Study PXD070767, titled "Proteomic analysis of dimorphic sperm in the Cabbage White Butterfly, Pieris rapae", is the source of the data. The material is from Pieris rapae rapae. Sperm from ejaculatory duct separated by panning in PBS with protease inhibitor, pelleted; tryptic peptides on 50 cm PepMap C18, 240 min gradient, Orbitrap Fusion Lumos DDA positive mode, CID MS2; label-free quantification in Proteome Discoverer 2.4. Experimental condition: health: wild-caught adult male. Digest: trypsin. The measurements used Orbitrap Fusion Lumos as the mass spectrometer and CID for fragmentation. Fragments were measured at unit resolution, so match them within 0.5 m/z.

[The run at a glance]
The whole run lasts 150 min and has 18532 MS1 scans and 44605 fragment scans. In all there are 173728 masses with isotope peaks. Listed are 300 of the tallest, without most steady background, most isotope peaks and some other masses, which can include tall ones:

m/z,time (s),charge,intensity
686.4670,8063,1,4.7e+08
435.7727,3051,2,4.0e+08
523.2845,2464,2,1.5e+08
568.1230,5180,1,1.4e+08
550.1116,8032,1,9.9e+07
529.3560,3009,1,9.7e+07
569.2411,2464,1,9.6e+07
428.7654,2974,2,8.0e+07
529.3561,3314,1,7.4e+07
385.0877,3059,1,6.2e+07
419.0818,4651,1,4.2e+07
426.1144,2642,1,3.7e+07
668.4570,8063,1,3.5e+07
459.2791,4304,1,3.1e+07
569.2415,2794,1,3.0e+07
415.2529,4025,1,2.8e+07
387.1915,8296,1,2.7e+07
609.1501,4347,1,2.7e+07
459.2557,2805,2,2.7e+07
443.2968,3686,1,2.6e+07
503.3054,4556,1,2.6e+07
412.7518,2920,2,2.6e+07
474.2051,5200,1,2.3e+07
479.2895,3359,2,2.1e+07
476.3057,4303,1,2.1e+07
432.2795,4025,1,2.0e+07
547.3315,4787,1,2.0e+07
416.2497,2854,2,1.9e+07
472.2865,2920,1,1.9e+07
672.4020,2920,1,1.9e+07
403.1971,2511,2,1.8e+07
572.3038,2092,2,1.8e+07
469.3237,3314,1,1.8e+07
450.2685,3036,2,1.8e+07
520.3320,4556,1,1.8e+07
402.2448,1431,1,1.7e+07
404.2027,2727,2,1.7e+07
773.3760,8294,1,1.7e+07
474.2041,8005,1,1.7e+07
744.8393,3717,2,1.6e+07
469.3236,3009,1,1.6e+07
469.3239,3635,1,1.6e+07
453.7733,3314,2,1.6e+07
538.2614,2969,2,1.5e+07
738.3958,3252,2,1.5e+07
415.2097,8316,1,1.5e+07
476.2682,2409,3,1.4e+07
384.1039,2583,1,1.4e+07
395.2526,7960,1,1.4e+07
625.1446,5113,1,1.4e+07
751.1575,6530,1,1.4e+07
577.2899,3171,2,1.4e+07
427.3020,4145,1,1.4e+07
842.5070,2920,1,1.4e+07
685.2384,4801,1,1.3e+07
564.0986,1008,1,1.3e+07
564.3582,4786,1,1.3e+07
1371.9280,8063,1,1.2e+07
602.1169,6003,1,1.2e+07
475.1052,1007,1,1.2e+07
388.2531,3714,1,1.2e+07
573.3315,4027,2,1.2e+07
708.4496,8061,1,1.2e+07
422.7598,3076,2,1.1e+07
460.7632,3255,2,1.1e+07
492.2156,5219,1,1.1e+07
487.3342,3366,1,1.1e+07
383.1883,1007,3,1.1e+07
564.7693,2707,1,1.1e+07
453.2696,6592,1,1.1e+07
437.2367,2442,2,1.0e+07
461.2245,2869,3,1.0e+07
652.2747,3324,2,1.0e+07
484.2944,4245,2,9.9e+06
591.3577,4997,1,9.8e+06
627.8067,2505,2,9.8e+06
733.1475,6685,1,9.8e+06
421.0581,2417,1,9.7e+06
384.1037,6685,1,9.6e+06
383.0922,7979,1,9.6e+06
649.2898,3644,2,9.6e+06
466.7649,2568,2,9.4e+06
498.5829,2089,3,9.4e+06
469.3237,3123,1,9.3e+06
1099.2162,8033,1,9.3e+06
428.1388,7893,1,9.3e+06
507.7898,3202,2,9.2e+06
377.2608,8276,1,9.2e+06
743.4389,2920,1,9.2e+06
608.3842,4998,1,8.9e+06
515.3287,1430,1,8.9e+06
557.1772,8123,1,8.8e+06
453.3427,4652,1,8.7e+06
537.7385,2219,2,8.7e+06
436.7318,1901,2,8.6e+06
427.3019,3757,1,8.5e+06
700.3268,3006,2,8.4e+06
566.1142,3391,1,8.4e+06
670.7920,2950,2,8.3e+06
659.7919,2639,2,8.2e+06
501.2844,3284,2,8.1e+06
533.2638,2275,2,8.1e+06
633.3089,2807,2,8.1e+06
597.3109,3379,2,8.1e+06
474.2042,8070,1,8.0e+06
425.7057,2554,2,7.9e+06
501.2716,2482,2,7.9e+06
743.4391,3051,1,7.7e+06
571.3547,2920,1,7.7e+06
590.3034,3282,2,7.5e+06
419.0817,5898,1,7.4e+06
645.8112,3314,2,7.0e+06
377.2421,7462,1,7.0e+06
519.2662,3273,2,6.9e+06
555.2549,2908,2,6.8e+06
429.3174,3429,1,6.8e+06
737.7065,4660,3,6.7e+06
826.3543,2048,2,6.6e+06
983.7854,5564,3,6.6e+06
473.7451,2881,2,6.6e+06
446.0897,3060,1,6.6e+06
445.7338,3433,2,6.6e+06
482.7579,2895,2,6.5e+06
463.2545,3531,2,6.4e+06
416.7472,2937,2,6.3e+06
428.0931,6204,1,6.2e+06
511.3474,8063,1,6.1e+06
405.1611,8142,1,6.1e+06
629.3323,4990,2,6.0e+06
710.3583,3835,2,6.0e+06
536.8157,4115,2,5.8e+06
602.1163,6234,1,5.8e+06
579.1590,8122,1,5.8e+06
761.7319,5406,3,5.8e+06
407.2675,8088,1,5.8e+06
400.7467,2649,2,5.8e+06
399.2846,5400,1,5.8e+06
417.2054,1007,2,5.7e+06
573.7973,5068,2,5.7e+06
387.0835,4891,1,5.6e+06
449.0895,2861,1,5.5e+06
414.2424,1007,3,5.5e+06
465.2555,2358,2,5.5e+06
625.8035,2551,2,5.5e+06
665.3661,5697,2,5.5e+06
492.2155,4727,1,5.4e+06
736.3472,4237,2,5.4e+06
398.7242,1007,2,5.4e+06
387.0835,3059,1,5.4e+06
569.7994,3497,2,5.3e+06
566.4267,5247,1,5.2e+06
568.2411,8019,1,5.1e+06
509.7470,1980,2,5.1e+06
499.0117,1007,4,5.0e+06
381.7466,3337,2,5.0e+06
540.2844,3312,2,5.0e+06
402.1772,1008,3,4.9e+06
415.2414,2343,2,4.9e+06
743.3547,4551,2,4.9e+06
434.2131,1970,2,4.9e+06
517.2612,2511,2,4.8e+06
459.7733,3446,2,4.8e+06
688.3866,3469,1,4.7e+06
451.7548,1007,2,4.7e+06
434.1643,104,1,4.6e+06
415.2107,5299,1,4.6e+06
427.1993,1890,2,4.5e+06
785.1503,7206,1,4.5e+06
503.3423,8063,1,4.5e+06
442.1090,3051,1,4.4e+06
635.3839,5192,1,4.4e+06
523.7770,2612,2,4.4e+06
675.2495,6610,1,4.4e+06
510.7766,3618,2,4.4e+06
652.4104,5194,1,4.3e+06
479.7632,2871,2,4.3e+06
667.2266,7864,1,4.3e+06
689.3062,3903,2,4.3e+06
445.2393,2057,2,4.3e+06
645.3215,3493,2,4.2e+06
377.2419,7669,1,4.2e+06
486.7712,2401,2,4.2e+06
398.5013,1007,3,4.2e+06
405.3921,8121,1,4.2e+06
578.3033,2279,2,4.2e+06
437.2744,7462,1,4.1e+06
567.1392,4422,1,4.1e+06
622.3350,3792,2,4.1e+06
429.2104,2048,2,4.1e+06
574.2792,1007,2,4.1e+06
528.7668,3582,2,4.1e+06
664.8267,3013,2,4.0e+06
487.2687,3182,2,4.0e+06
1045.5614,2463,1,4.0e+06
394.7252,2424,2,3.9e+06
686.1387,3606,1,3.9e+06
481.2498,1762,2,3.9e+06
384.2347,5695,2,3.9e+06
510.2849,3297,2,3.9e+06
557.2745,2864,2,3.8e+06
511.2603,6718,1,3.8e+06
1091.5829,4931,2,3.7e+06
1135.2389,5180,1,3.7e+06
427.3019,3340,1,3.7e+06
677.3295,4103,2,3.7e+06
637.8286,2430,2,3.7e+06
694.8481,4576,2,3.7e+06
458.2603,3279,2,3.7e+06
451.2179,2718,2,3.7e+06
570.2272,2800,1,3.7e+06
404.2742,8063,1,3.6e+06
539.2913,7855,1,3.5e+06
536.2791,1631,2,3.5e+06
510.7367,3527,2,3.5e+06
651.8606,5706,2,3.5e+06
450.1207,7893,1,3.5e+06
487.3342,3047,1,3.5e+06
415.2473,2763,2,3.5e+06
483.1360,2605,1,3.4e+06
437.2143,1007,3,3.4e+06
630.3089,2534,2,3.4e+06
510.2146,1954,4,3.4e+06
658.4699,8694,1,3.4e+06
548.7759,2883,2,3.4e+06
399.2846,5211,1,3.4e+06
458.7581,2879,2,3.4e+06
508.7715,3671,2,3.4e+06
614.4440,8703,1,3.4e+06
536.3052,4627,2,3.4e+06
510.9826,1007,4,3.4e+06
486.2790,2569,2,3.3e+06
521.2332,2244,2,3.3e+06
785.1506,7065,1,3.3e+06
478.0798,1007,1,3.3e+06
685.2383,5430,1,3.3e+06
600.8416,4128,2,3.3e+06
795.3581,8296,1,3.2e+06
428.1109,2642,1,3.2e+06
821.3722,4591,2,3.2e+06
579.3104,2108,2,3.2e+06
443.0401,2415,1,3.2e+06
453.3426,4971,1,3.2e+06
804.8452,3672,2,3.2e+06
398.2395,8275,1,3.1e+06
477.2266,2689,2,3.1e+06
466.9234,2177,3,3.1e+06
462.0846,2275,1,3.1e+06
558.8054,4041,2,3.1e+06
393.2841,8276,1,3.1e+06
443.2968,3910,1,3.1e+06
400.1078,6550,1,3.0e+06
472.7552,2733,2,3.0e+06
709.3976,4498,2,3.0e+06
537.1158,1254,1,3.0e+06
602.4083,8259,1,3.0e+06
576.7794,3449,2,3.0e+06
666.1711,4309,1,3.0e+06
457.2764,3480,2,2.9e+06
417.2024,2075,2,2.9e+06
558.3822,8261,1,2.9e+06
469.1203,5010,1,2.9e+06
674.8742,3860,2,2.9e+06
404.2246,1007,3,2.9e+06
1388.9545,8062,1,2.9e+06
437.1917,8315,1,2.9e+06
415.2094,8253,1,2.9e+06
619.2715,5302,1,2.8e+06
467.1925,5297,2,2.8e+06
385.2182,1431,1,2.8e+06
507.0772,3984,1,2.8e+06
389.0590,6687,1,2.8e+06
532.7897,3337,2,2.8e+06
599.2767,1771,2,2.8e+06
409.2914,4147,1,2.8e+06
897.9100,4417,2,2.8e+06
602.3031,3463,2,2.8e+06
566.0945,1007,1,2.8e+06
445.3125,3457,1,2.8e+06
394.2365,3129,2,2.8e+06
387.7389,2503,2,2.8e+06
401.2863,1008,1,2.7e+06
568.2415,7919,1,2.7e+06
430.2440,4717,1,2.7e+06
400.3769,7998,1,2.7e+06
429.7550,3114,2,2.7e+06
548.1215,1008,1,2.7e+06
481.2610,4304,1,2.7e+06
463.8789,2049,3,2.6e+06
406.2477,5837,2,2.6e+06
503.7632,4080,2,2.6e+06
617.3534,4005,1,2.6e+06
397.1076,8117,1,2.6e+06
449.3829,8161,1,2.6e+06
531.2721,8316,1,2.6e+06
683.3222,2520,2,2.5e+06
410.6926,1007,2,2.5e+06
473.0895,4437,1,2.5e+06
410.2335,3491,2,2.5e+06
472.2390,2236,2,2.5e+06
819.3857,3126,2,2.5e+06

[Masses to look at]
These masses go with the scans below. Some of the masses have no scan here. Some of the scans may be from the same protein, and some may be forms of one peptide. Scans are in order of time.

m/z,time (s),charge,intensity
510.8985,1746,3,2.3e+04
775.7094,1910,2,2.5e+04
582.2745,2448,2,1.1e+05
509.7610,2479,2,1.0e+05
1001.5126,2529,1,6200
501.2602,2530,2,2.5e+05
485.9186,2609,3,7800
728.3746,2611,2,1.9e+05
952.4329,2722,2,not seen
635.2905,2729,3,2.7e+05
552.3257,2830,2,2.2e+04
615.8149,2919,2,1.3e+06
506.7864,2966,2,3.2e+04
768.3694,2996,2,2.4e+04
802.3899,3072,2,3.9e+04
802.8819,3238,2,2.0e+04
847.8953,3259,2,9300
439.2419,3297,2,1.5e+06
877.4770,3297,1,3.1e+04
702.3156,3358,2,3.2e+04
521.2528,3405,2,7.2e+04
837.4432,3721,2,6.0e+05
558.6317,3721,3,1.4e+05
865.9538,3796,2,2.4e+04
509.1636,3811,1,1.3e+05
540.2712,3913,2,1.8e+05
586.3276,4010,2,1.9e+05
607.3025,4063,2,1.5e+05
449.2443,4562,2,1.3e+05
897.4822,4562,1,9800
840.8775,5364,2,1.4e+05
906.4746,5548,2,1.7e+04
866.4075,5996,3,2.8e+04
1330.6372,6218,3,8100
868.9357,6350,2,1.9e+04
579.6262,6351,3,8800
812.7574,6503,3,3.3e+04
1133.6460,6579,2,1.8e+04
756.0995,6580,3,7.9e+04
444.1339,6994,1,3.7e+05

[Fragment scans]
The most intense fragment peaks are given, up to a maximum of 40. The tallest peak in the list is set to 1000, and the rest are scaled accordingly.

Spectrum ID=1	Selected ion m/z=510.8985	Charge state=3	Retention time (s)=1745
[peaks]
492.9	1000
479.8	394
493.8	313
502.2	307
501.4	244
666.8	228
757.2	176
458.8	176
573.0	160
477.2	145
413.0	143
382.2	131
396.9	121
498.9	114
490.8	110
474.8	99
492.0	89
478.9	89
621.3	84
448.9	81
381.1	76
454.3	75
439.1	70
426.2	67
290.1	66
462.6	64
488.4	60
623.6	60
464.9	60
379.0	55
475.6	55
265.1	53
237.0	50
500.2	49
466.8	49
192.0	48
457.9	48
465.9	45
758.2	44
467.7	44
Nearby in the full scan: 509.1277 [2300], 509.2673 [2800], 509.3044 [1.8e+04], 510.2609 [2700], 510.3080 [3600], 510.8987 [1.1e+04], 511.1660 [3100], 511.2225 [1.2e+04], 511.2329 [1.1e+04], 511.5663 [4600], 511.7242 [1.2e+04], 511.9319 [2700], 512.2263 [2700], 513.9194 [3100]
Peaks accounted for:
  290.1 y(2) +N(deam)R
  479.8 y(8) 2+
  573.0 y(10) 2+ +AD
  623.6 y(11) 2+ +T
  666.8 y(12) 2+ +S
  621.3 b(12) 2+
  490.8 b(10)-H2O 2+
First choice: TPSTADPC(cam)APKDN(deam)R
Certainty: 40%
Not ruled out: other (60%)
From: Uncharacterized protein (PIBRA_LOCUS324, A0A9P0SHD0, Pieris brassicae), if the peptide is right

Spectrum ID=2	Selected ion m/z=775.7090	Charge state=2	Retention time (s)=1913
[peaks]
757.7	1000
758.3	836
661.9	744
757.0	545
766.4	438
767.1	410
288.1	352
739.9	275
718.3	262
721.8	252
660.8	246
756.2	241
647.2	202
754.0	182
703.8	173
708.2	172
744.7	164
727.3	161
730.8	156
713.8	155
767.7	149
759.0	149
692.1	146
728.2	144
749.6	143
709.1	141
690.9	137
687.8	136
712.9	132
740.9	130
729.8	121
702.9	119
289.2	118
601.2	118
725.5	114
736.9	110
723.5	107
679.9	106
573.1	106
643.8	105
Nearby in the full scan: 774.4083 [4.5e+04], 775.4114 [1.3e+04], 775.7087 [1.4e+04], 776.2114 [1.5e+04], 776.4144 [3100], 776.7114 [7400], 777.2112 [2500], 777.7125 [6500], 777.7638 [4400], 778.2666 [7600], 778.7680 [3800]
Peaks accounted for: no ion series assigned
First choice: no confident match

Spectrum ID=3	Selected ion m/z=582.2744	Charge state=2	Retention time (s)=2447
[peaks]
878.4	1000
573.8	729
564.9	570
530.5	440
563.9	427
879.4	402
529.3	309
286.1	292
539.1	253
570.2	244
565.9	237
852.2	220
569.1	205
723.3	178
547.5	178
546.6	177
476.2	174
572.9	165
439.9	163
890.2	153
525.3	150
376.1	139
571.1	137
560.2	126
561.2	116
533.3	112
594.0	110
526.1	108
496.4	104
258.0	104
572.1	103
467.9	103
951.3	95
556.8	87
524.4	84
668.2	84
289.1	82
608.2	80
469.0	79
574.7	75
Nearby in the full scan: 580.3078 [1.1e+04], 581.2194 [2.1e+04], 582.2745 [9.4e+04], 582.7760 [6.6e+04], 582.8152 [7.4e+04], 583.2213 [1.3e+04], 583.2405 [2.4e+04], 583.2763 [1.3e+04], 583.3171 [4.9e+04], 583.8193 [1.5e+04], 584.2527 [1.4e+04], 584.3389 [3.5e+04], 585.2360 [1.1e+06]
Peaks accounted for:
  289.1 y(3) +GGR
  376.1 y(4) +S
  539.1 y(5) +Y
  668.2 y(6) +E
  878.4 y(8) +PI
  439.9 y(8) 2+
  525.3 y(10) 2+ +GN
  286.1 b(3) +NGN
  608.2 b(6)-NH3
  258.0 a(3)
  879.4 y(8) isotope
First choice: NGNPIEYSGGR
Certainty: 99%
From: Protein disulfide-isomerase (PIBRA_LOCUS9212, A0A9P0TII2, Pieris brassicae)

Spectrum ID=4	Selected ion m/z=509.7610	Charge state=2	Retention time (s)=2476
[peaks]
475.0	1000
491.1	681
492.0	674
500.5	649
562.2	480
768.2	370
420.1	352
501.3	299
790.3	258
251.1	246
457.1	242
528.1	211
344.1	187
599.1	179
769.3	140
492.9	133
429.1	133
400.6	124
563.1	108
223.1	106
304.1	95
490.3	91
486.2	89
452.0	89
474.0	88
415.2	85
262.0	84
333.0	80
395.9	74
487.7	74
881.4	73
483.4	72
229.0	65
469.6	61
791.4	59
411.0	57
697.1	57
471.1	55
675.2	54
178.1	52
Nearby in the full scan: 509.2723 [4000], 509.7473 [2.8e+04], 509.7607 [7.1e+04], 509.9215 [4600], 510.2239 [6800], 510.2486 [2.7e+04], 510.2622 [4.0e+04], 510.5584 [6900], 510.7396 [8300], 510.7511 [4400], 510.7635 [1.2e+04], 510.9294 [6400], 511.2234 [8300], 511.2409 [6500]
Peaks accounted for:
  262.0 y(2) +SR
  333.0 y(3) +A
  420.1 y(4) +S
  491.1 y(5) +A
  562.2 y(6) +A
  675.2 y(7) +L
  790.3 y(8) +D
  229.0 b(2) +ID
  344.1 b(3) +D
  457.1 b(4) +L
  528.1 b(5) +A
  599.1 b(6) +A
  429.1 a(4)
  500.5 parent-H2O 2+
  563.1 y(6) isotope
  791.4 y(8) isotope
First choice: IDDLAASASR
Certainty: 99%
From: a variant or close relative of Receptor expression-enhancing protein (PMACD_LOCUS1754, A0A821MNF4, Pieris macdunnoughi)

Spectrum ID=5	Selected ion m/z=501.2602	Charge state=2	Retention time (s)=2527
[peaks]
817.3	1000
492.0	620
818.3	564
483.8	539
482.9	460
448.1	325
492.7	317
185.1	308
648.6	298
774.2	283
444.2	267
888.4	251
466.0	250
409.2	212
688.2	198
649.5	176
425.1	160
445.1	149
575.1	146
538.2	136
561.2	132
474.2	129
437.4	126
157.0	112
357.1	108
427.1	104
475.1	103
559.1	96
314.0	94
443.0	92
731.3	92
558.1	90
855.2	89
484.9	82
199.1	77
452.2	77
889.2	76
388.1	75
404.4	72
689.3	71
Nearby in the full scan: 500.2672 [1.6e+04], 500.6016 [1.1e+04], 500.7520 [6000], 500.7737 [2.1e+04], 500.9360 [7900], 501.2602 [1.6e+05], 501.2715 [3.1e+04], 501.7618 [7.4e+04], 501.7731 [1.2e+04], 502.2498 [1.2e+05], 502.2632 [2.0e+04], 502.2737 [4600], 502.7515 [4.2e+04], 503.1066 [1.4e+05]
Peaks accounted for:
  357.1 y(3) +PIK
  444.2 y(4) +S
  688.2 y(6) +ED
  817.3 y(7) +E
  409.2 y(7) 2+
  888.4 y(8) +A
  185.1 b(2) +LA
  314.0 b(3) +E
  443.0 b(4) +E
  558.1 b(5) +D
  855.2 b(8) +SPI
  425.1 b(4)-H2O
  157.0 a(2)
  492.0 parent-H2O 2+
  689.3 y(6) isotope
  818.3 y(7) isotope
  889.2 y(8) isotope
First choice: LAEEDSPIK
Certainty: 99%
From: Protein disulfide-isomerase (PIBRA_LOCUS9212, A0A9P0TII2, Pieris brassicae)

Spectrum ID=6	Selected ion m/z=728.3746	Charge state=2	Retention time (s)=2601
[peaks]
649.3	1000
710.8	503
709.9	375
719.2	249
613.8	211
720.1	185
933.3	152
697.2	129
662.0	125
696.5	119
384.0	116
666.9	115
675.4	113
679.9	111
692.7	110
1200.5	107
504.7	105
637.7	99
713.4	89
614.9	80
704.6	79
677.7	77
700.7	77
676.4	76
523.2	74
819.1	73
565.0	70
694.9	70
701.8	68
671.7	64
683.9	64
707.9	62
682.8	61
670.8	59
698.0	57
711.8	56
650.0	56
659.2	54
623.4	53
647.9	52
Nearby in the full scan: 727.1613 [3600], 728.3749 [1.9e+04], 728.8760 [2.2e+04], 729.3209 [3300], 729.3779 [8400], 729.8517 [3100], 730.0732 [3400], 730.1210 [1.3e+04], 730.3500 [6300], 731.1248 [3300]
Peaks accounted for:
  933.3 y(9)
  1200.5 y(12) +PAV
  677.7 y(14) 2+ +GP
  523.2 b(6)
  649.3 y(6) or y(13) 2+
First choice: TGPPAVNVASSEQAK
Certainty: 90%
From: Protein disulfide-isomerase (PIBRA_LOCUS9212, A0A9P0TII2, Pieris brassicae)

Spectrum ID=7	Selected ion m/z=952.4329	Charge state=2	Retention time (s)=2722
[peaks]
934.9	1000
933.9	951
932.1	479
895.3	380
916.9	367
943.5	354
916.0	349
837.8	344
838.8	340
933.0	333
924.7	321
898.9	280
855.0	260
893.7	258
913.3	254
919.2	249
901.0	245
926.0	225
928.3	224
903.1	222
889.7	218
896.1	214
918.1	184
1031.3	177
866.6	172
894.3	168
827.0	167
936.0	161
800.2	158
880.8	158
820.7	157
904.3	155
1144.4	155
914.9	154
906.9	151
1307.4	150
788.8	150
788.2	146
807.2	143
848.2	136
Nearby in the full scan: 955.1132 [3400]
Peaks accounted for:
  1031.3 y(9)
  1144.4 y(10) +I
  866.6 y(15) 2+
  916.9 y(16) 2+ +T
  943.5 parent-H2O 2+
First choice: ATDGHDYIC(cam)AQTPTPTR
Certainty: 90%
From: Uncharacterized protein (PIBRA_LOCUS324, A0A9P0SHD0, Pieris brassicae)

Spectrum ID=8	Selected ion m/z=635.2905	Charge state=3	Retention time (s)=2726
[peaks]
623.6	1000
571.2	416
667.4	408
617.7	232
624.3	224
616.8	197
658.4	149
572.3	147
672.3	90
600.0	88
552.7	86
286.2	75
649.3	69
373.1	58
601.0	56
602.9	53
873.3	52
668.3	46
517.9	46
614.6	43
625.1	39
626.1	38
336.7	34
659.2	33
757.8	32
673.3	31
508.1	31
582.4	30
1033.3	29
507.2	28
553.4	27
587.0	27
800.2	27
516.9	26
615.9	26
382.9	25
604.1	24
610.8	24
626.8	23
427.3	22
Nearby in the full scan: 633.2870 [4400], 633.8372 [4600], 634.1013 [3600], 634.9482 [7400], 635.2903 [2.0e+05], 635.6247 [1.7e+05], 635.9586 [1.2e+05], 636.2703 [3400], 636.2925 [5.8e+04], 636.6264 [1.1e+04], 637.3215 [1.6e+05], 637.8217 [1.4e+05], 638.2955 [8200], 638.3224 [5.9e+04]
Peaks accounted for:
  373.1 y(3) +PTR
  571.2 y(5) +PT
  286.2 y(5) 2+
  672.3 y(6) +T
  336.7 y(6) 2+
  873.3 b(8)
  1033.3 b(9) +C(cam)
  552.7 b(10) 2+ +A
  616.8 b(11) 2+ +Q
  667.4 b(12) 2+ +T
  658.4 b(12)-H2O 2+
  572.3 y(5) isotope
  673.3 y(6) isotope
First choice: ATDGHDYIC(cam)AQTPTPTR
Certainty: 90%
From: Uncharacterized protein (PIBRA_LOCUS324, A0A9P0SHD0, Pieris brassicae)

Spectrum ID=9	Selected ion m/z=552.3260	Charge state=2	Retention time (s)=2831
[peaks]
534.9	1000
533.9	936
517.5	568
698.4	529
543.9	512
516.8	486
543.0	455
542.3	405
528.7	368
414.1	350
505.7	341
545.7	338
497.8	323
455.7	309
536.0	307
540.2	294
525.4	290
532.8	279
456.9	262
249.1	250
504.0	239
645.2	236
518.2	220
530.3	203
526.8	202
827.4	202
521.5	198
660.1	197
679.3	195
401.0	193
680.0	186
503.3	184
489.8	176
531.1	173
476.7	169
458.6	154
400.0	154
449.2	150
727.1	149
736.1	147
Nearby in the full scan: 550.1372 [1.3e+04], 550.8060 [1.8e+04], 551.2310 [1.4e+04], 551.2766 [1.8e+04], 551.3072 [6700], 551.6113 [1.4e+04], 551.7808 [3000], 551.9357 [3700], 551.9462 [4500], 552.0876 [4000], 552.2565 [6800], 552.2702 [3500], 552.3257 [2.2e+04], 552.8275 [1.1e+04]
Peaks accounted for:
  542.3 y(5)
  827.4 y(8) +DGL
  449.2 b(4)
  525.4 y(5)-NH3
  249.1 a(2)
  414.1 y(4) or y(8) 2+
  543.0 parent-H2O 2+
First choice: YLDGLKPVAK
Certainty: 50%
Not ruled out: other (50%)
From: Protein disulfide-isomerase (PIBRA_LOCUS9212, A0A9P0TII2, Pieris brassicae), if the peptide is right

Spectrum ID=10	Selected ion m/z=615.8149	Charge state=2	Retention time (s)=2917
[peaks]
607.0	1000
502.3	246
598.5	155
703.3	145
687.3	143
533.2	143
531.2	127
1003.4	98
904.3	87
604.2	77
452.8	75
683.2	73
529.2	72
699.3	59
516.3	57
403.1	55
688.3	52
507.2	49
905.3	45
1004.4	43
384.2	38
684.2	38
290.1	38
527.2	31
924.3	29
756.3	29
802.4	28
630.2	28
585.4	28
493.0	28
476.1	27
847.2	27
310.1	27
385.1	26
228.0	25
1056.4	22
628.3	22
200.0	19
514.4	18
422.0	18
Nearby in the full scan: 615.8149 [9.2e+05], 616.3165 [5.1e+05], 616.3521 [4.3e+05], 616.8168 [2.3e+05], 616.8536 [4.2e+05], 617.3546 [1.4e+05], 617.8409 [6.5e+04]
Peaks accounted for:
  290.1 y(2) +DR
  403.1 y(3) +L
  531.2 y(4) +Q
  630.2 y(5) +V
  687.3 y(6) +G
  847.2 y(7) +C(cam)
  904.3 y(8) +G
  452.8 y(8) 2+
  1003.4 y(9) +V
  502.3 y(9) 2+
  228.0 b(2) +QV
  384.2 b(4) +VG
  1056.4 b(10)
  310.1 b(3)-NH3
  527.2 b(5)-NH3
  683.2 b(7)-NH3
  924.3 b(9)-NH3
  200.0 a(2)
  607.0 parent-H2O 2+
  684.2 b(7)-NH3 isotope
  688.3 y(6) isotope
  905.3 y(8) isotope
  1004.4 y(9) isotope
First choice: QVVGC(cam)GVQLDR
Certainty: 99%
From: Uncharacterized protein (PIBRA_LOCUS324, A0A9P0SHD0, Pieris brassicae)

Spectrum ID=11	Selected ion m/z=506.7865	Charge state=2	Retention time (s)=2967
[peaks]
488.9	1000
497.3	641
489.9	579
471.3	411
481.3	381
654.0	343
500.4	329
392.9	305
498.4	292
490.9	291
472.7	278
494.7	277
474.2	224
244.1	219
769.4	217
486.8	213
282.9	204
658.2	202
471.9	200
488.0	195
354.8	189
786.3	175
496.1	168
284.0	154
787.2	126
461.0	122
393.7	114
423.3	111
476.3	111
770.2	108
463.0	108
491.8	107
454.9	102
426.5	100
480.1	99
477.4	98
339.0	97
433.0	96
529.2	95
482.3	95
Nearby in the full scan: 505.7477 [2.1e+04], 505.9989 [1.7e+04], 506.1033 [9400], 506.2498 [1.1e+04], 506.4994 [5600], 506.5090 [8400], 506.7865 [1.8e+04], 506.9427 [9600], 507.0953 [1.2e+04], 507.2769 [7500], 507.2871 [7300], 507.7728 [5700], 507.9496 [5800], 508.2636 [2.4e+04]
Peaks accounted for:
  244.1 y(2) +PK
  529.2 y(5) +GLD
  658.2 y(6) +E
  786.3 y(7) +Q
  769.4 b(7)
  497.3 parent-H2O 2+
  770.2 b(7) isotope
First choice: LLQEGLDPK
Certainty: 99%
From: Trifunctional enzyme subunit alpha, mitochondrial (PIBRA_LOCUS2880, A0A9P0T3H0, Pieris brassicae)

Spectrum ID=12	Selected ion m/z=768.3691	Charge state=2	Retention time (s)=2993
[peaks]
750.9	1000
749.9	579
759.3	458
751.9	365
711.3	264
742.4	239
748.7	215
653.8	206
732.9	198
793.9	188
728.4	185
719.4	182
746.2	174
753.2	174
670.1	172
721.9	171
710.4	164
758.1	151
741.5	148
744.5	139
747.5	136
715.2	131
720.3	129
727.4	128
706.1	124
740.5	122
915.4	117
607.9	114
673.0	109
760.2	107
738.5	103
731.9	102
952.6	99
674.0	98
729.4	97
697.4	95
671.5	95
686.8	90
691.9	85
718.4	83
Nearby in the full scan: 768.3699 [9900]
Peaks accounted for:
  753.2 y(7)
  759.3 parent-H2O 2+
First choice: AAEAAQQLYDAGEAK
Certainty: 45%
Not ruled out: other (55%)
From: Annexin (PMACD_LOCUS13909, A0A821WUZ2, Pieris macdunnoughi), if the peptide is right

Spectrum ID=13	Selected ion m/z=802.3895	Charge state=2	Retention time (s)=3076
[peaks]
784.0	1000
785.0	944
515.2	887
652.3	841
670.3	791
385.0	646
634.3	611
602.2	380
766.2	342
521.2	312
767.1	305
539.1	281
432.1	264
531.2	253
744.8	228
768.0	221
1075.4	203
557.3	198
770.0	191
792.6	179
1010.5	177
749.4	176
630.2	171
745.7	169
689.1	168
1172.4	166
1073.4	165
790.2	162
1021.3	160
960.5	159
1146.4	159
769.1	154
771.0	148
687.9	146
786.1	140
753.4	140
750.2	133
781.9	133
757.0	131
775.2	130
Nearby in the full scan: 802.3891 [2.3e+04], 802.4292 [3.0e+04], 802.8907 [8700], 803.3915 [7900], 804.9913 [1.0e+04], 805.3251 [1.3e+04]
Peaks accounted for:
  432.1 y(4)
  531.2 y(5) +V
  630.2 y(6) +V
  960.5 y(9) +GC(cam)L
  1075.4 y(10) +D
  1146.4 y(11) +A
  1073.4 b(11)
  1172.4 b(12) +V
First choice: GTVEAADGC(cam)LVVNGNK
Certainty: 90%
From: Glyceraldehyde-3-phosphate dehydrogenase (PR_GAPDH, A0A2Z5SVU8, Pieris rapae)

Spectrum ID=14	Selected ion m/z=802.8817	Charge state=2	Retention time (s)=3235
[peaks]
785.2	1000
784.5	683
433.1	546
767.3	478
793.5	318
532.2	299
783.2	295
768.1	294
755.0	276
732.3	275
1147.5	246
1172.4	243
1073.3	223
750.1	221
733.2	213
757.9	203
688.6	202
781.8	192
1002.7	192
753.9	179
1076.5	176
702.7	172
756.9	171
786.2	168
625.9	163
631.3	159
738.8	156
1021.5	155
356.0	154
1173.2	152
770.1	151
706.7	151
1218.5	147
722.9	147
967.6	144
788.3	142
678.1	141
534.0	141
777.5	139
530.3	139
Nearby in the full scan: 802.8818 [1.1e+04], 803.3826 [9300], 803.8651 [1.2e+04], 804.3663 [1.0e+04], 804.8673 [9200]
Peaks accounted for:
  433.1 y(4)
  532.2 y(5) +V
  631.3 y(6) +V
  1076.5 y(10)
  1147.5 y(11) +A
  1218.5 y(12) +A
  1073.3 b(11)
  1172.4 b(12) +V
  793.5 parent-H2O 2+
First choice: GTVEAADGC(cam)LVVN(deam)GNK
Certainty: 55%
Not ruled out: GTVEAADGC(cam)LVVNGN(deam)K (20%); other (25%)
The doubt is over which residue is modified.
From: Glyceraldehyde-3-phosphate dehydrogenase (PR_GAPDH, A0A2Z5SVU8, Pieris rapae), if the peptide is right

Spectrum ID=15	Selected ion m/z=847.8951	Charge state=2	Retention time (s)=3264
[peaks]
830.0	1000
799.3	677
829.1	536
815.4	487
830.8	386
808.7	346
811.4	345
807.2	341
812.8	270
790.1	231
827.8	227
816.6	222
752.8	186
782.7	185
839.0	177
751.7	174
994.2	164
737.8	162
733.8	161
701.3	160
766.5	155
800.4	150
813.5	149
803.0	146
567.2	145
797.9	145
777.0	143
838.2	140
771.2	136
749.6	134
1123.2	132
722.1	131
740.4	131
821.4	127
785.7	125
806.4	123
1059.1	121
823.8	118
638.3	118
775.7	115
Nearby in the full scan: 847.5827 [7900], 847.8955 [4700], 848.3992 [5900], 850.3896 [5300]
Peaks accounted for: no ion series assigned
First choice: no confident match

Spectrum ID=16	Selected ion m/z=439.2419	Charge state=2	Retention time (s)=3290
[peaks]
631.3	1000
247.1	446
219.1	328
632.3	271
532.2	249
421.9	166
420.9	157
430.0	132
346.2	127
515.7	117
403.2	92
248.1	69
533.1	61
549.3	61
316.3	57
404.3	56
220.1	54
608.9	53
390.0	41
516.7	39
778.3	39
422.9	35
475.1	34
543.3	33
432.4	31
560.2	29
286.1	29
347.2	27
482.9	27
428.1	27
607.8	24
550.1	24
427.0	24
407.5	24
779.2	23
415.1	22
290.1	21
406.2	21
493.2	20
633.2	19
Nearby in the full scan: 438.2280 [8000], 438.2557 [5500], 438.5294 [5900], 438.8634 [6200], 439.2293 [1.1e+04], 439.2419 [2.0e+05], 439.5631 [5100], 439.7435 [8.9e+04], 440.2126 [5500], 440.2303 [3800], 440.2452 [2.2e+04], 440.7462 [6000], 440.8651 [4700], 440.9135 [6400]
Peaks accounted for:
  290.1 y(2) +DR
  403.2 y(3) +I
  532.2 y(4) +E
  631.3 y(5) +V
  778.3 y(6) +F
  247.1 b(2) +VF
  346.2 b(3) +V
  475.1 b(4) +E
  219.1 a(2)
  430.0 parent-H2O 2+
  533.1 y(4) isotope
  632.3 y(5) isotope
  779.2 y(6) isotope
First choice: VFVEIDR
Certainty: 98%
From: Uncharacterized protein (PIBRA_LOCUS324, A0A9P0SHD0, Pieris brassicae)

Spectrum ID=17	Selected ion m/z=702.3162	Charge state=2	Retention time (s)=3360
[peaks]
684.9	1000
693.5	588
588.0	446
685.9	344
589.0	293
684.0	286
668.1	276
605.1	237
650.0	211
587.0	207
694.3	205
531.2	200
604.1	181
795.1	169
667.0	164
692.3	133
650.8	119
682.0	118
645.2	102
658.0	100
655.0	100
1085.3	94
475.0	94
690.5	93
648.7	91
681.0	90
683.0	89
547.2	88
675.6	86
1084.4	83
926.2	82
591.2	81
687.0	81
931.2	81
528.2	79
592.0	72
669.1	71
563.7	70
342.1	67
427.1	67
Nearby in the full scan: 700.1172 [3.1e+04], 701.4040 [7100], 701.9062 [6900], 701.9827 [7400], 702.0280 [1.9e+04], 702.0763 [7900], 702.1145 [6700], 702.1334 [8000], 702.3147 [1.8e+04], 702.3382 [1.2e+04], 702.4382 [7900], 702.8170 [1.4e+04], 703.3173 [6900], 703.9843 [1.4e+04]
Peaks accounted for:
  531.2 y(5)
  795.1 y(7) +TY
  926.2 y(8) +M
  1084.4 y(10) +GT
  1085.3 b(10)
  591.2 b(6)-H2O
  692.3 b(7)-H2O
  693.5 parent-H2O 2+
First choice: YGVGTMTYPDGSR
Certainty: 99%
From: Radial spoke head 1 homolog (PIBRA_LOCUS13338, A0A9P0XJR5, Pieris brassicae)

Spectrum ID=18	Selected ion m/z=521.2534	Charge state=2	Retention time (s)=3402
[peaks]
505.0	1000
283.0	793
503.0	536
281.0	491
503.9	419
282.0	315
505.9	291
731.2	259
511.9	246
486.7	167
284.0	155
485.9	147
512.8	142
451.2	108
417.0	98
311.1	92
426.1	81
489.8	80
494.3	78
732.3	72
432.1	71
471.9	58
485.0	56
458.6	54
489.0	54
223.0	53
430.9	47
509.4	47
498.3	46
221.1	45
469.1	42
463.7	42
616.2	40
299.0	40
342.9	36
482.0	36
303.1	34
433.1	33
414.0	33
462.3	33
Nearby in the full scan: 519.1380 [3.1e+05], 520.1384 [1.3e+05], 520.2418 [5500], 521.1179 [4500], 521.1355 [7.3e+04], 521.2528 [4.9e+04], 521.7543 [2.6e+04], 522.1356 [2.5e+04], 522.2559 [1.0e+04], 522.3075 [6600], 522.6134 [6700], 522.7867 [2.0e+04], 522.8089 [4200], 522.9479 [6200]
Peaks accounted for:
  303.1 y(2) +QR
  432.1 y(3) +E
  503.0 y(4) +A
  616.2 y(5) +L
  731.2 y(6) +D
  311.1 b(2) +YF
  426.1 b(3) +D
  283.0 a(2)
  732.3 y(6) isotope
First choice: YFDLAEQR
Certainty: 98%
From: Receptor expression-enhancing protein (PMACD_LOCUS1754, A0A821MNF4, Pieris macdunnoughi)

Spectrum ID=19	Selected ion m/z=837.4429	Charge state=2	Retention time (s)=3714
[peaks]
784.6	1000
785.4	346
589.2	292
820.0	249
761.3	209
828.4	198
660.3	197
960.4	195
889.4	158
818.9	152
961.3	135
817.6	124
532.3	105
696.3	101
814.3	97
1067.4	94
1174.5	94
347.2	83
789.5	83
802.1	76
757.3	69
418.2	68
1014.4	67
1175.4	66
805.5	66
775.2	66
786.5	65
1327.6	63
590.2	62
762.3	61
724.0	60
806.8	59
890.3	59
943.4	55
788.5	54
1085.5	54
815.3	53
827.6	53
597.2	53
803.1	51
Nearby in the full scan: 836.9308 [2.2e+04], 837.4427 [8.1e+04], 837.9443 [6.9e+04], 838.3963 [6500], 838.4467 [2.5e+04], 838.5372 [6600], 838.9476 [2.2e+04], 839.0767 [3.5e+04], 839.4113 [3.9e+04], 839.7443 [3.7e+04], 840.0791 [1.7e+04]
Peaks accounted for:
  347.2 y(3) +TAR
  418.2 y(4) +A
  532.3 y(5) +N
  589.2 y(6) +G
  660.3 y(7) +A
  761.3 y(8) +T
  889.4 y(9) +Q
  960.4 y(10) +A
  1174.5 y(12) +DV
  1014.4 b(10)
  1085.5 b(11) +A
  1327.6 b(14) +GNA
  943.4 y(10)-NH3
  597.2 b(6)-H2O
  696.3 b(7)-H2O
  1067.4 b(11)-H2O
  757.3 a(8)
  828.4 parent-H2O 2+
  590.2 y(6) isotope
  762.3 y(8) isotope
  890.3 y(9) isotope
  961.3 y(10) isotope
  1175.4 y(12) isotope
First choice: VSVTLDVAQTAGNATAR
Certainty: 99%
From: a variant or close relative of Uncharacterized protein (PIBRA_LOCUS324, A0A9P0SHD0, Pieris brassicae)

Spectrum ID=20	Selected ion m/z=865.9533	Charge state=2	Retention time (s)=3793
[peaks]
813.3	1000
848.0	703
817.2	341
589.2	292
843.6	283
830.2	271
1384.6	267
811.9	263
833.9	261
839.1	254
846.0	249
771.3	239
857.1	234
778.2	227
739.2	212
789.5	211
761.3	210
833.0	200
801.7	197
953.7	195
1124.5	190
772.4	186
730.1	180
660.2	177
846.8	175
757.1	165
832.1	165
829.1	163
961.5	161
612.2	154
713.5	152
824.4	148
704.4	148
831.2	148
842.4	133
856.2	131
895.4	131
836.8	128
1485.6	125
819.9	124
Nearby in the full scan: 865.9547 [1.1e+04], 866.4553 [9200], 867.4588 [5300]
Peaks accounted for:
  589.2 y(6)
  660.2 y(7) +A
  761.3 y(8) +T
  771.3 b(7)
  842.4 b(8) +A
  1384.6 b(14)
  1485.6 b(15) +T
  824.4 b(8)-H2O
  1124.5 b(11)-H2O
  857.1 parent-H2O 2+
First choice: (cam)-VSVTLDVAQTAGNATAR
Certainty: 40%
Not ruled out: other (60%)
From: a variant or close relative of Uncharacterized protein (PIBRA_LOCUS324, A0A9P0SHD0, Pieris brassicae), if the peptide is right

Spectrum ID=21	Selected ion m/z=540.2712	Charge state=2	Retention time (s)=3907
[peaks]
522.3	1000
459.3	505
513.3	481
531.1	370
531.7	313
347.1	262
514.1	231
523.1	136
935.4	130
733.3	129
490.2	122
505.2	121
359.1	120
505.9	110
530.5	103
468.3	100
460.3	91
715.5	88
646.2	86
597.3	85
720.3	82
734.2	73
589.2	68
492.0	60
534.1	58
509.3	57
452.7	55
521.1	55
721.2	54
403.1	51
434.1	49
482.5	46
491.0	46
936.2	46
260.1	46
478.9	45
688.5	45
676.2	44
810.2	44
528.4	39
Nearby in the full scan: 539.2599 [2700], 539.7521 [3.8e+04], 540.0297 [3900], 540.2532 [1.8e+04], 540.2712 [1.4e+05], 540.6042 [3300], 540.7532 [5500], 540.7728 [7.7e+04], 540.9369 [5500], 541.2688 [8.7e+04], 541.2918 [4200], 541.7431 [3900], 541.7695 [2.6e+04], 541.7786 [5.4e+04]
Peaks accounted for:
  260.1 y(2) +IK
  646.2 y(5) +WLS
  935.4 y(8) +SDS
  468.3 y(8) 2+
  434.1 b(5)
  459.3 y(8)-H2O 2+
  347.1 y(3) or b(4)
  715.5 y(6)-H2O or b(7)-H2O
  733.3 b(7) or y(6)
  531.1 parent-H2O 2+
  936.2 y(8) isotope
First choice: GSSDSWLSIK
Certainty: 99%
From: Uncharacterized protein (PIBRA_LOCUS324, A0A9P0SHD0, Pieris brassicae)

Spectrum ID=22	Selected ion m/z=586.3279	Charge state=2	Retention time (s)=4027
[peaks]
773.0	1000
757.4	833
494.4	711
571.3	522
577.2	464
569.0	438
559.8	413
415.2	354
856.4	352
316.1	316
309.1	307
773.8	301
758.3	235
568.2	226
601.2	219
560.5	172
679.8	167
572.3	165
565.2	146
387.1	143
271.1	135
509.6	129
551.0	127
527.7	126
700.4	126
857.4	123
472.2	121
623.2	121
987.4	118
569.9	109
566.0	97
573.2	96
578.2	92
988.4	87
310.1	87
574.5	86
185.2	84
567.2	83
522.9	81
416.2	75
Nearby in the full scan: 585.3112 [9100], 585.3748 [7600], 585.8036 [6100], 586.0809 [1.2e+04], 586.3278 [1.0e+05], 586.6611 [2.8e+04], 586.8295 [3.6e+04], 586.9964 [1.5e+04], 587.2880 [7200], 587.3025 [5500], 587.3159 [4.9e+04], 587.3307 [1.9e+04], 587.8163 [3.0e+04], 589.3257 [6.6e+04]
Peaks accounted for:
  571.3 y(5)
  700.4 y(6) +E
  757.4 y(7) +G
  856.4 y(8) +V
  987.4 y(9) +M
  494.4 y(9) 2+
  551.0 y(10) 2+ +L
  185.2 b(2) +AL
  316.1 b(3) +M
  415.2 b(4) +V
  472.2 b(5) +G
  601.2 b(6) +E
  271.1 y(2)-NH3
  387.1 y(3) or a(4)
  577.2 parent-H2O 2+
  416.2 b(4) isotope
  572.3 y(5) isotope
  758.3 y(7) isotope
  857.4 y(8) isotope
  988.4 y(9) isotope
First choice: ALMVGEPSVLR
Certainty: 99%
From: Uncharacterized protein (PMACD_LOCUS11214, A0A821V3V9, Pieris macdunnoughi)

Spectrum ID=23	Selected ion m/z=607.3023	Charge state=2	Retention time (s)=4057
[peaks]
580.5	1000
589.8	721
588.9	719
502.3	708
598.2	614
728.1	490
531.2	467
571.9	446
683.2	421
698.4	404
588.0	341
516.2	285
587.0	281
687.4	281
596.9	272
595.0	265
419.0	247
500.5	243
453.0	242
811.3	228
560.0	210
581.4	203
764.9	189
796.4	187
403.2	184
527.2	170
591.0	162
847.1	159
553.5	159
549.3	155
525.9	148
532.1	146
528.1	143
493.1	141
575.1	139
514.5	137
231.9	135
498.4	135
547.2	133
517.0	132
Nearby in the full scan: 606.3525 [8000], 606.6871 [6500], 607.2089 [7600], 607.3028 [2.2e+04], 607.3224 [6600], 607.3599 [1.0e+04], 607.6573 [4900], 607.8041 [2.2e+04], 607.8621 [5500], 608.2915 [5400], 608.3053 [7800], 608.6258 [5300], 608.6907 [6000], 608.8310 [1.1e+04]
Compared with scan 10, the neutral mass is about 17.03 Da lighter. The peaks in common include that scan's y(3), y(4), y(6) and y(9) 2+.
Peaks accounted for:
  403.2 y(3) +LDR
  531.2 y(4) +Q
  687.4 y(6) +GV
  502.3 y(9) 2+ +VGC(cam)
  527.2 b(5)
  683.2 b(7) +GV
  811.3 b(8) +Q
  598.2 parent-H2O 2+
  532.1 y(4) isotope
First choice: (pyro)-QVVGC(cam)GVQLDR
Certainty: 98%
From: Uncharacterized protein (PIBRA_LOCUS324, A0A9P0SHD0, Pieris brassicae)

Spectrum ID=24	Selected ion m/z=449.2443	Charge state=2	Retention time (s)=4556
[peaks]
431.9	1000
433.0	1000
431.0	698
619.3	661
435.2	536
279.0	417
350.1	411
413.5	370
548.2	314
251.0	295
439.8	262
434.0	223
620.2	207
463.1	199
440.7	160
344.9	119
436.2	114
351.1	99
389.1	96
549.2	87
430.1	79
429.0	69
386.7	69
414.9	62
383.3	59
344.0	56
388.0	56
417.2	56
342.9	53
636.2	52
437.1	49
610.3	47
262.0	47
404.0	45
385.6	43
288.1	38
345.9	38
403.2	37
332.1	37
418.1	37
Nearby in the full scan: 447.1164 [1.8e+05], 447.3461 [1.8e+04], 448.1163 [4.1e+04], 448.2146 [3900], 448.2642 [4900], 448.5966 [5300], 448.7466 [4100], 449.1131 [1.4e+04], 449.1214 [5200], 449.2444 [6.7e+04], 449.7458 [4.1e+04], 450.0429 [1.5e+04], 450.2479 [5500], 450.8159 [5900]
Peaks accounted for:
  288.1 y(2) +LR
  435.2 y(3) +F
  548.2 y(4) +I
  619.3 y(5) +A
  279.0 b(2) +DY
  350.1 b(3) +A
  463.1 b(4) +I
  610.3 b(5) +F
  417.2 y(3)-H2O
  332.1 b(3)-H2O
  251.0 a(2)
  351.1 b(3) isotope
  436.2 y(3) isotope
  549.2 y(4) isotope
  620.2 y(5) isotope
First choice: DYAIFLR
Certainty: 95%
From: Uncharacterized protein (PMACD_LOCUS11214, A0A821V3V9, Pieris macdunnoughi)

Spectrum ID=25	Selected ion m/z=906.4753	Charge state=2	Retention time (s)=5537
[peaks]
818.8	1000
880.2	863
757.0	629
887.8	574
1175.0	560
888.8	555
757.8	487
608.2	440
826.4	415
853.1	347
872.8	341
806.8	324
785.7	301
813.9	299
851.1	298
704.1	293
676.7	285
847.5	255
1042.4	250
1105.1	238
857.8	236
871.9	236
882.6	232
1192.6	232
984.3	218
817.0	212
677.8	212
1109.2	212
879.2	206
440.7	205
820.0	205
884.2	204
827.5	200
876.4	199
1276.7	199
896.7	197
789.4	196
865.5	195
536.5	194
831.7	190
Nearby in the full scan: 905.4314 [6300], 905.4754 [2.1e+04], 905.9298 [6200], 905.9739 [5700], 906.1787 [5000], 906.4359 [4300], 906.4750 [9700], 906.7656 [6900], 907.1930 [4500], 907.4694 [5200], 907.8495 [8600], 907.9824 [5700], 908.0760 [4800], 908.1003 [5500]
Peaks accounted for:
  1276.7 y(11)
  536.5 b(5)
  880.2 b(8) +EQS
First choice: SVVSYEQSDLPLFSLK
Certainty: 85%
Not ruled out: other (15%)
From: ATP synthase subunit gamma (PIBRA_LOCUS6427, A0A9P0TJ27, Pieris brassicae)

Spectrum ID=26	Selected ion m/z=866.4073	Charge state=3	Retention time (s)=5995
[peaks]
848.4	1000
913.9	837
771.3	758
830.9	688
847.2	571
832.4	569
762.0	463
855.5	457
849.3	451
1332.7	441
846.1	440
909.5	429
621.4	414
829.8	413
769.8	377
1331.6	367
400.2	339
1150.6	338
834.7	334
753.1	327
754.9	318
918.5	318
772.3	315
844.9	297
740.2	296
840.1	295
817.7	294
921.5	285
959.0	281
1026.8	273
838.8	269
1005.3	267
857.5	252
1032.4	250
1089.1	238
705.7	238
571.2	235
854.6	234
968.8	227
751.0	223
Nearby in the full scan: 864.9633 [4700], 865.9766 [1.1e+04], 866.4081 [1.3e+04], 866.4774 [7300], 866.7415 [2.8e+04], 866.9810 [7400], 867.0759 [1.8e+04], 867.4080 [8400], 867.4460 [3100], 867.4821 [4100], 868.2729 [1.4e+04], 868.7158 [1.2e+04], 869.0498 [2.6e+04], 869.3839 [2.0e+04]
Peaks accounted for:
  771.3 y(8)
  1032.4 y(10) +NF
  705.7 y(13) 2+ +YQS
  844.9 y(15) 2+ +DY
  740.2 b(12) 2+
  840.1 b(14) 2+ +SN
  913.9 b(15) 2+ +F
  959.0 y(17)-H2O 2+
  909.5 b(8) or y(16)-H2O 2+
  918.5 y(9) or y(16) 2+
  772.3 y(8) isotope
First choice: LGC(cam)FNAVFDYYQSNFGTPNLAAK
Certainty: 90%
From: Mitochondrial 2-oxoglutarate/malate carrier protein (PMACD_LOCUS9392, A0A821TQG0, Pieris macdunnoughi)

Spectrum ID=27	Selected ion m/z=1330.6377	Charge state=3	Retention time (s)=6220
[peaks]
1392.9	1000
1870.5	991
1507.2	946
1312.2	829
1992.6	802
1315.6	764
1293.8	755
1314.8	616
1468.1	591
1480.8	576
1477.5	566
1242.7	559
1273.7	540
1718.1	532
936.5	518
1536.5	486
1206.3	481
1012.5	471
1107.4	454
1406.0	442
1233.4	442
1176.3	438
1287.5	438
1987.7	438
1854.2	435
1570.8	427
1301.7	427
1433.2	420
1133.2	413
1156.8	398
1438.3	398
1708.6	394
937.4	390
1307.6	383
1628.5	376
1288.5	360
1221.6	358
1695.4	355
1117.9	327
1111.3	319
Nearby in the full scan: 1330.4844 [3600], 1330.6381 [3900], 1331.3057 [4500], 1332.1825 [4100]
Peaks accounted for: no ion series assigned
First choice: no reliable match

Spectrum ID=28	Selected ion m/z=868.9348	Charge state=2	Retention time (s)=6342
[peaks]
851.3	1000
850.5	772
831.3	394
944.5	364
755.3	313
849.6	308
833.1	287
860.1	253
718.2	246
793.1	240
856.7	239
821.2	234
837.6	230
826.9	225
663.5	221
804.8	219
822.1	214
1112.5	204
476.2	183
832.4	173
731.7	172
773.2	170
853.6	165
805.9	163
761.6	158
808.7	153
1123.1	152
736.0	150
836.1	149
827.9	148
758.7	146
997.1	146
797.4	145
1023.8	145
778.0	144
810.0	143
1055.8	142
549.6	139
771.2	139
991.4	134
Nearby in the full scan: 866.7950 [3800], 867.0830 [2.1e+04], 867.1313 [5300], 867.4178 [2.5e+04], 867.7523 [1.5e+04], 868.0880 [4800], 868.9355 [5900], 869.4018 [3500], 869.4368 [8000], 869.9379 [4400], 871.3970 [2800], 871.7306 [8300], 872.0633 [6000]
Peaks accounted for:
  476.2 y(4)
  718.2 y(6) +EI
  831.3 y(7) +I
  944.5 y(8) +I
  793.1 b(8)
  1112.5 y(10)-H2O
  860.1 parent-H2O 2+
  832.4 y(7) isotope
First choice: GFGTDEDAIIEILTSR
Certainty: 90%
From: Annexin (PMACD_LOCUS13909, A0A821WUZ2, Pieris macdunnoughi)

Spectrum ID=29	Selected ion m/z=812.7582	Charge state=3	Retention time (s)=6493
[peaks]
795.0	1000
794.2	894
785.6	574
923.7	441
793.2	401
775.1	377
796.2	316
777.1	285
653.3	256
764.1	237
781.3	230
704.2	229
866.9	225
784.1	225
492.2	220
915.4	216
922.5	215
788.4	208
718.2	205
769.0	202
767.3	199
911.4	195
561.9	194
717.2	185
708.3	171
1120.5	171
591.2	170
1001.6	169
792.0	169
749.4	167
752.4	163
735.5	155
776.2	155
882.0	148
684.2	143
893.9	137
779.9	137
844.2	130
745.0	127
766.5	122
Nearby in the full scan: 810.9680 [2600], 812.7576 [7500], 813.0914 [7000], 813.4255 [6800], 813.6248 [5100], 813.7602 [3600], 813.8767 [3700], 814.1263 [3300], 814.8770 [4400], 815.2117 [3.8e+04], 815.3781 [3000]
Peaks accounted for:
  492.2 y(4)
  591.2 y(5) +V
  704.2 y(6) +I
  775.1 y(7) +A
  922.5 y(8) +F
  911.4 y(17) 2+
  717.2 b(7)
  788.4 b(8) +A
  708.3 b(14) 2+
  866.9 b(17) 2+ +VFA
  923.7 b(18) 2+ +I
  776.2 y(7) isotope
First choice: AVAFLNTAGLVDDQVFAIVTDEK
Certainty: 90%
From: a variant or close relative of Protein disulfide-isomerase (PIBRA_LOCUS9212, A0A9P0TII2, Pieris brassicae)

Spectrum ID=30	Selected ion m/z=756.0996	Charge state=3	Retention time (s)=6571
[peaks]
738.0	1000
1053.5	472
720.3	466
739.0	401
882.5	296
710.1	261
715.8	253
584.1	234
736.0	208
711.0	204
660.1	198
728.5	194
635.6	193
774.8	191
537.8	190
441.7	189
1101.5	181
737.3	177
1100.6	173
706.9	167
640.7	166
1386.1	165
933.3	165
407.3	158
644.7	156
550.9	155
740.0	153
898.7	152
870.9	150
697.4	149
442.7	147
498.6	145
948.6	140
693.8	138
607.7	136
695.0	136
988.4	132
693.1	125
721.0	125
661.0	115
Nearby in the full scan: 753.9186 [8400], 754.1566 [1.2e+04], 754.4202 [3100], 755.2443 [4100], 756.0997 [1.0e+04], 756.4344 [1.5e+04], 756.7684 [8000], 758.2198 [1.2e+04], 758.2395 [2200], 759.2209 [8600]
Peaks accounted for:
  882.5 y(8)
  441.7 y(8) 2+
  1053.5 y(10) +GN
  584.1 y(11) 2+ +I
  640.7 y(12) 2+ +L
  1100.6 b(13)
  550.9 b(13) 2+
  607.7 b(14) 2+ +I
  693.1 b(16) 2+ +GN
  697.4 y(6)-NH3
First choice: IGLGSFAGGVGALIGNPAEIALIR
Certainty: 60%
Not ruled out: other (40%)
From: Mitochondrial 2-oxoglutarate/malate carrier protein (PMACD_LOCUS9392, A0A821TQG0, Pieris macdunnoughi), if the peptide is right

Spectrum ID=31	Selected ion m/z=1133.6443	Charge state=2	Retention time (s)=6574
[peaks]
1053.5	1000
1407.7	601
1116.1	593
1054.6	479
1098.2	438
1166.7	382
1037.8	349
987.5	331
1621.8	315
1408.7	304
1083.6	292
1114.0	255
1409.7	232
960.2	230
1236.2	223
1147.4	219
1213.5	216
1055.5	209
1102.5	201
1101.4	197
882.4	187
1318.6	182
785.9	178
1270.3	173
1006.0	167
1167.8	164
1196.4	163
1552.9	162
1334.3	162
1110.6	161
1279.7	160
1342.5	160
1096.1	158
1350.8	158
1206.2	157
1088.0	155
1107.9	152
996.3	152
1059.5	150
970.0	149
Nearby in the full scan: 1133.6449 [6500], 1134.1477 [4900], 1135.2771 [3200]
Peaks accounted for:
  882.4 y(8)
  996.3 y(9) +N
  1053.5 y(10) +G
  1166.7 y(11) +I
  1279.7 y(12) +L
  1350.8 y(13) +A
  1407.7 y(14) +G
  987.5 b(12)
  1213.5 b(14) +LI
  1552.9 b(18)
  1054.6 y(10) isotope
  1167.8 y(11) isotope
  1408.7 y(14) isotope
First choice: IGLGSFAGGVGALIGNPAEIALIR
Certainty: 90%
From: Mitochondrial 2-oxoglutarate/malate carrier protein (PMACD_LOCUS9392, A0A821TQG0, Pieris macdunnoughi)

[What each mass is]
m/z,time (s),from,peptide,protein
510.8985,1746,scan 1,TPSTADPC(cam)APKDN(deam)R (only a guess),"Uncharacterized protein (A0A9P0SHD0), if the peptide is right"
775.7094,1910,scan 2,no label,-
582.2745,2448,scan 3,NGNPIEYSGGR,Protein disulfide-isomerase (A0A9P0TII2)
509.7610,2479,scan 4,IDDLAASASR,a variant or close relative of Receptor expression-enhancing protein (A0A821MNF4)
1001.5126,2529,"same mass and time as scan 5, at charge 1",LAEEDSPIK,Protein disulfide-isomerase (A0A9P0TII2)
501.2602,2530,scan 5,LAEEDSPIK,Protein disulfide-isomerase (A0A9P0TII2)
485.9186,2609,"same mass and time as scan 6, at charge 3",TGPPAVNVASSEQAK,Protein disulfide-isomerase (A0A9P0TII2)
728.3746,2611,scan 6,TGPPAVNVASSEQAK,Protein disulfide-isomerase (A0A9P0TII2)
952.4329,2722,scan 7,ATDGHDYIC(cam)AQTPTPTR,Uncharacterized protein (A0A9P0SHD0)
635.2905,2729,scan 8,ATDGHDYIC(cam)AQTPTPTR,Uncharacterized protein (A0A9P0SHD0)
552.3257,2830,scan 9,YLDGLKPVAK (uncertain),"Protein disulfide-isomerase (A0A9P0TII2), if the peptide is right"
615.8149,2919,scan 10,QVVGC(cam)GVQLDR,Uncharacterized protein (A0A9P0SHD0)
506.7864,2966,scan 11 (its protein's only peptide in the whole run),LLQEGLDPK,"Trifunctional enzyme subunit alpha, mitochondrial (A0A9P0T3H0) (rests on one peptide)"
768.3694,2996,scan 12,AAEAAQQLYDAGEAK (only a guess),"Annexin (A0A821WUZ2), if the peptide is right"
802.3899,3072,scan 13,GTVEAADGC(cam)LVVNGNK,Glyceraldehyde-3-phosphate dehydrogenase (A0A2Z5SVU8)
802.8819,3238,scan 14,GTVEAADGC(cam)LVVN(deam)GNK (uncertain),"Glyceraldehyde-3-phosphate dehydrogenase (A0A2Z5SVU8), if the peptide is right"
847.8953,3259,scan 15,no label,-
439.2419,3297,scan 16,VFVEIDR,Uncharacterized protein (A0A9P0SHD0)
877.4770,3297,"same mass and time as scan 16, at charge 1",VFVEIDR,Uncharacterized protein (A0A9P0SHD0)
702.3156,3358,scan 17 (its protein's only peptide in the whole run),YGVGTMTYPDGSR,Radial spoke head 1 homolog (A0A9P0XJR5) (rests on one peptide)
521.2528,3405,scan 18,YFDLAEQR,Receptor expression-enhancing protein (A0A821MNF4)
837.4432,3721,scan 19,VSVTLDVAQTAGNATAR,a variant or close relative of Uncharacterized protein (A0A9P0SHD0)
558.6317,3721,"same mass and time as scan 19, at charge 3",VSVTLDVAQTAGNATAR,a variant or close relative of Uncharacterized protein (A0A9P0SHD0)
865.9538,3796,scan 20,(cam)-VSVTLDVAQTAGNATAR (only a guess),"a variant or close relative of Uncharacterized protein (A0A9P0SHD0), if the peptide is right"
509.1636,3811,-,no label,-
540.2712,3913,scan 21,GSSDSWLSIK,Uncharacterized protein (A0A9P0SHD0)
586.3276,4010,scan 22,ALMVGEPSVLR,Uncharacterized protein (A0A821V3V9)
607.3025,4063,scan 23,(pyro)-QVVGC(cam)GVQLDR,Uncharacterized protein (A0A9P0SHD0)
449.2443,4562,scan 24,DYAIFLR,Uncharacterized protein (A0A821V3V9)
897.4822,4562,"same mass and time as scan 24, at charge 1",DYAIFLR,Uncharacterized protein (A0A821V3V9)
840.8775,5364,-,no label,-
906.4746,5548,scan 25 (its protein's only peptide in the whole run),SVVSYEQSDLPLFSLK,ATP synthase subunit gamma (A0A9P0TJ27) (rests on one peptide)
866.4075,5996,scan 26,LGC(cam)FNAVFDYYQSNFGTPNLAAK,Mitochondrial 2-oxoglutarate/malate carrier protein (A0A821TQG0)
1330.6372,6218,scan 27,no label,-
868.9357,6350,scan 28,GFGTDEDAIIEILTSR,Annexin (A0A821WUZ2)
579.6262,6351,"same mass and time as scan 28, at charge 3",GFGTDEDAIIEILTSR,Annexin (A0A821WUZ2)
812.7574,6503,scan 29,AVAFLNTAGLVDDQVFAIVTDEK,a variant or close relative of Protein disulfide-isomerase (A0A9P0TII2)
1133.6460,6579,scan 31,IGLGSFAGGVGALIGNPAEIALIR,Mitochondrial 2-oxoglutarate/malate carrier protein (A0A821TQG0)
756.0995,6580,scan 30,IGLGSFAGGVGALIGNPAEIALIR (uncertain),"Mitochondrial 2-oxoglutarate/malate carrier protein (A0A821TQG0), if the peptide is right"
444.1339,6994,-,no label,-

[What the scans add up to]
- Scans 3, 5, 6 and 29: 4 peptides of Protein disulfide-isomerase (PIBRA_LOCUS9212, A0A9P0TII2, Pieris brassicae) or of its close relatives. Scan 9 may belong here too.
- Scans 4 and 18: 2 peptides of Receptor expression-enhancing protein (PMACD_LOCUS1754, A0A821MNF4, Pieris macdunnoughi) or of its close relatives.
- Scans 7, 8, 10, 16, 19, 21 and 23: 5 peptides of Uncharacterized protein (PIBRA_LOCUS324, A0A9P0SHD0, Pieris brassicae) or of its close relatives. Scans 1 and 20 may belong here too.
- Scans 22 and 24: 2 peptides of Uncharacterized protein (PMACD_LOCUS11214, A0A821V3V9, Pieris macdunnoughi). These scans cover residues 45-51 and 135-145 of its 149 residues.
- Scans 26 and 31: 2 peptides of Mitochondrial 2-oxoglutarate/malate carrier protein (PMACD_LOCUS9392, A0A821TQG0, Pieris macdunnoughi). These scans cover residues 86-132 of its 289 residues. Scan 30 may belong here too.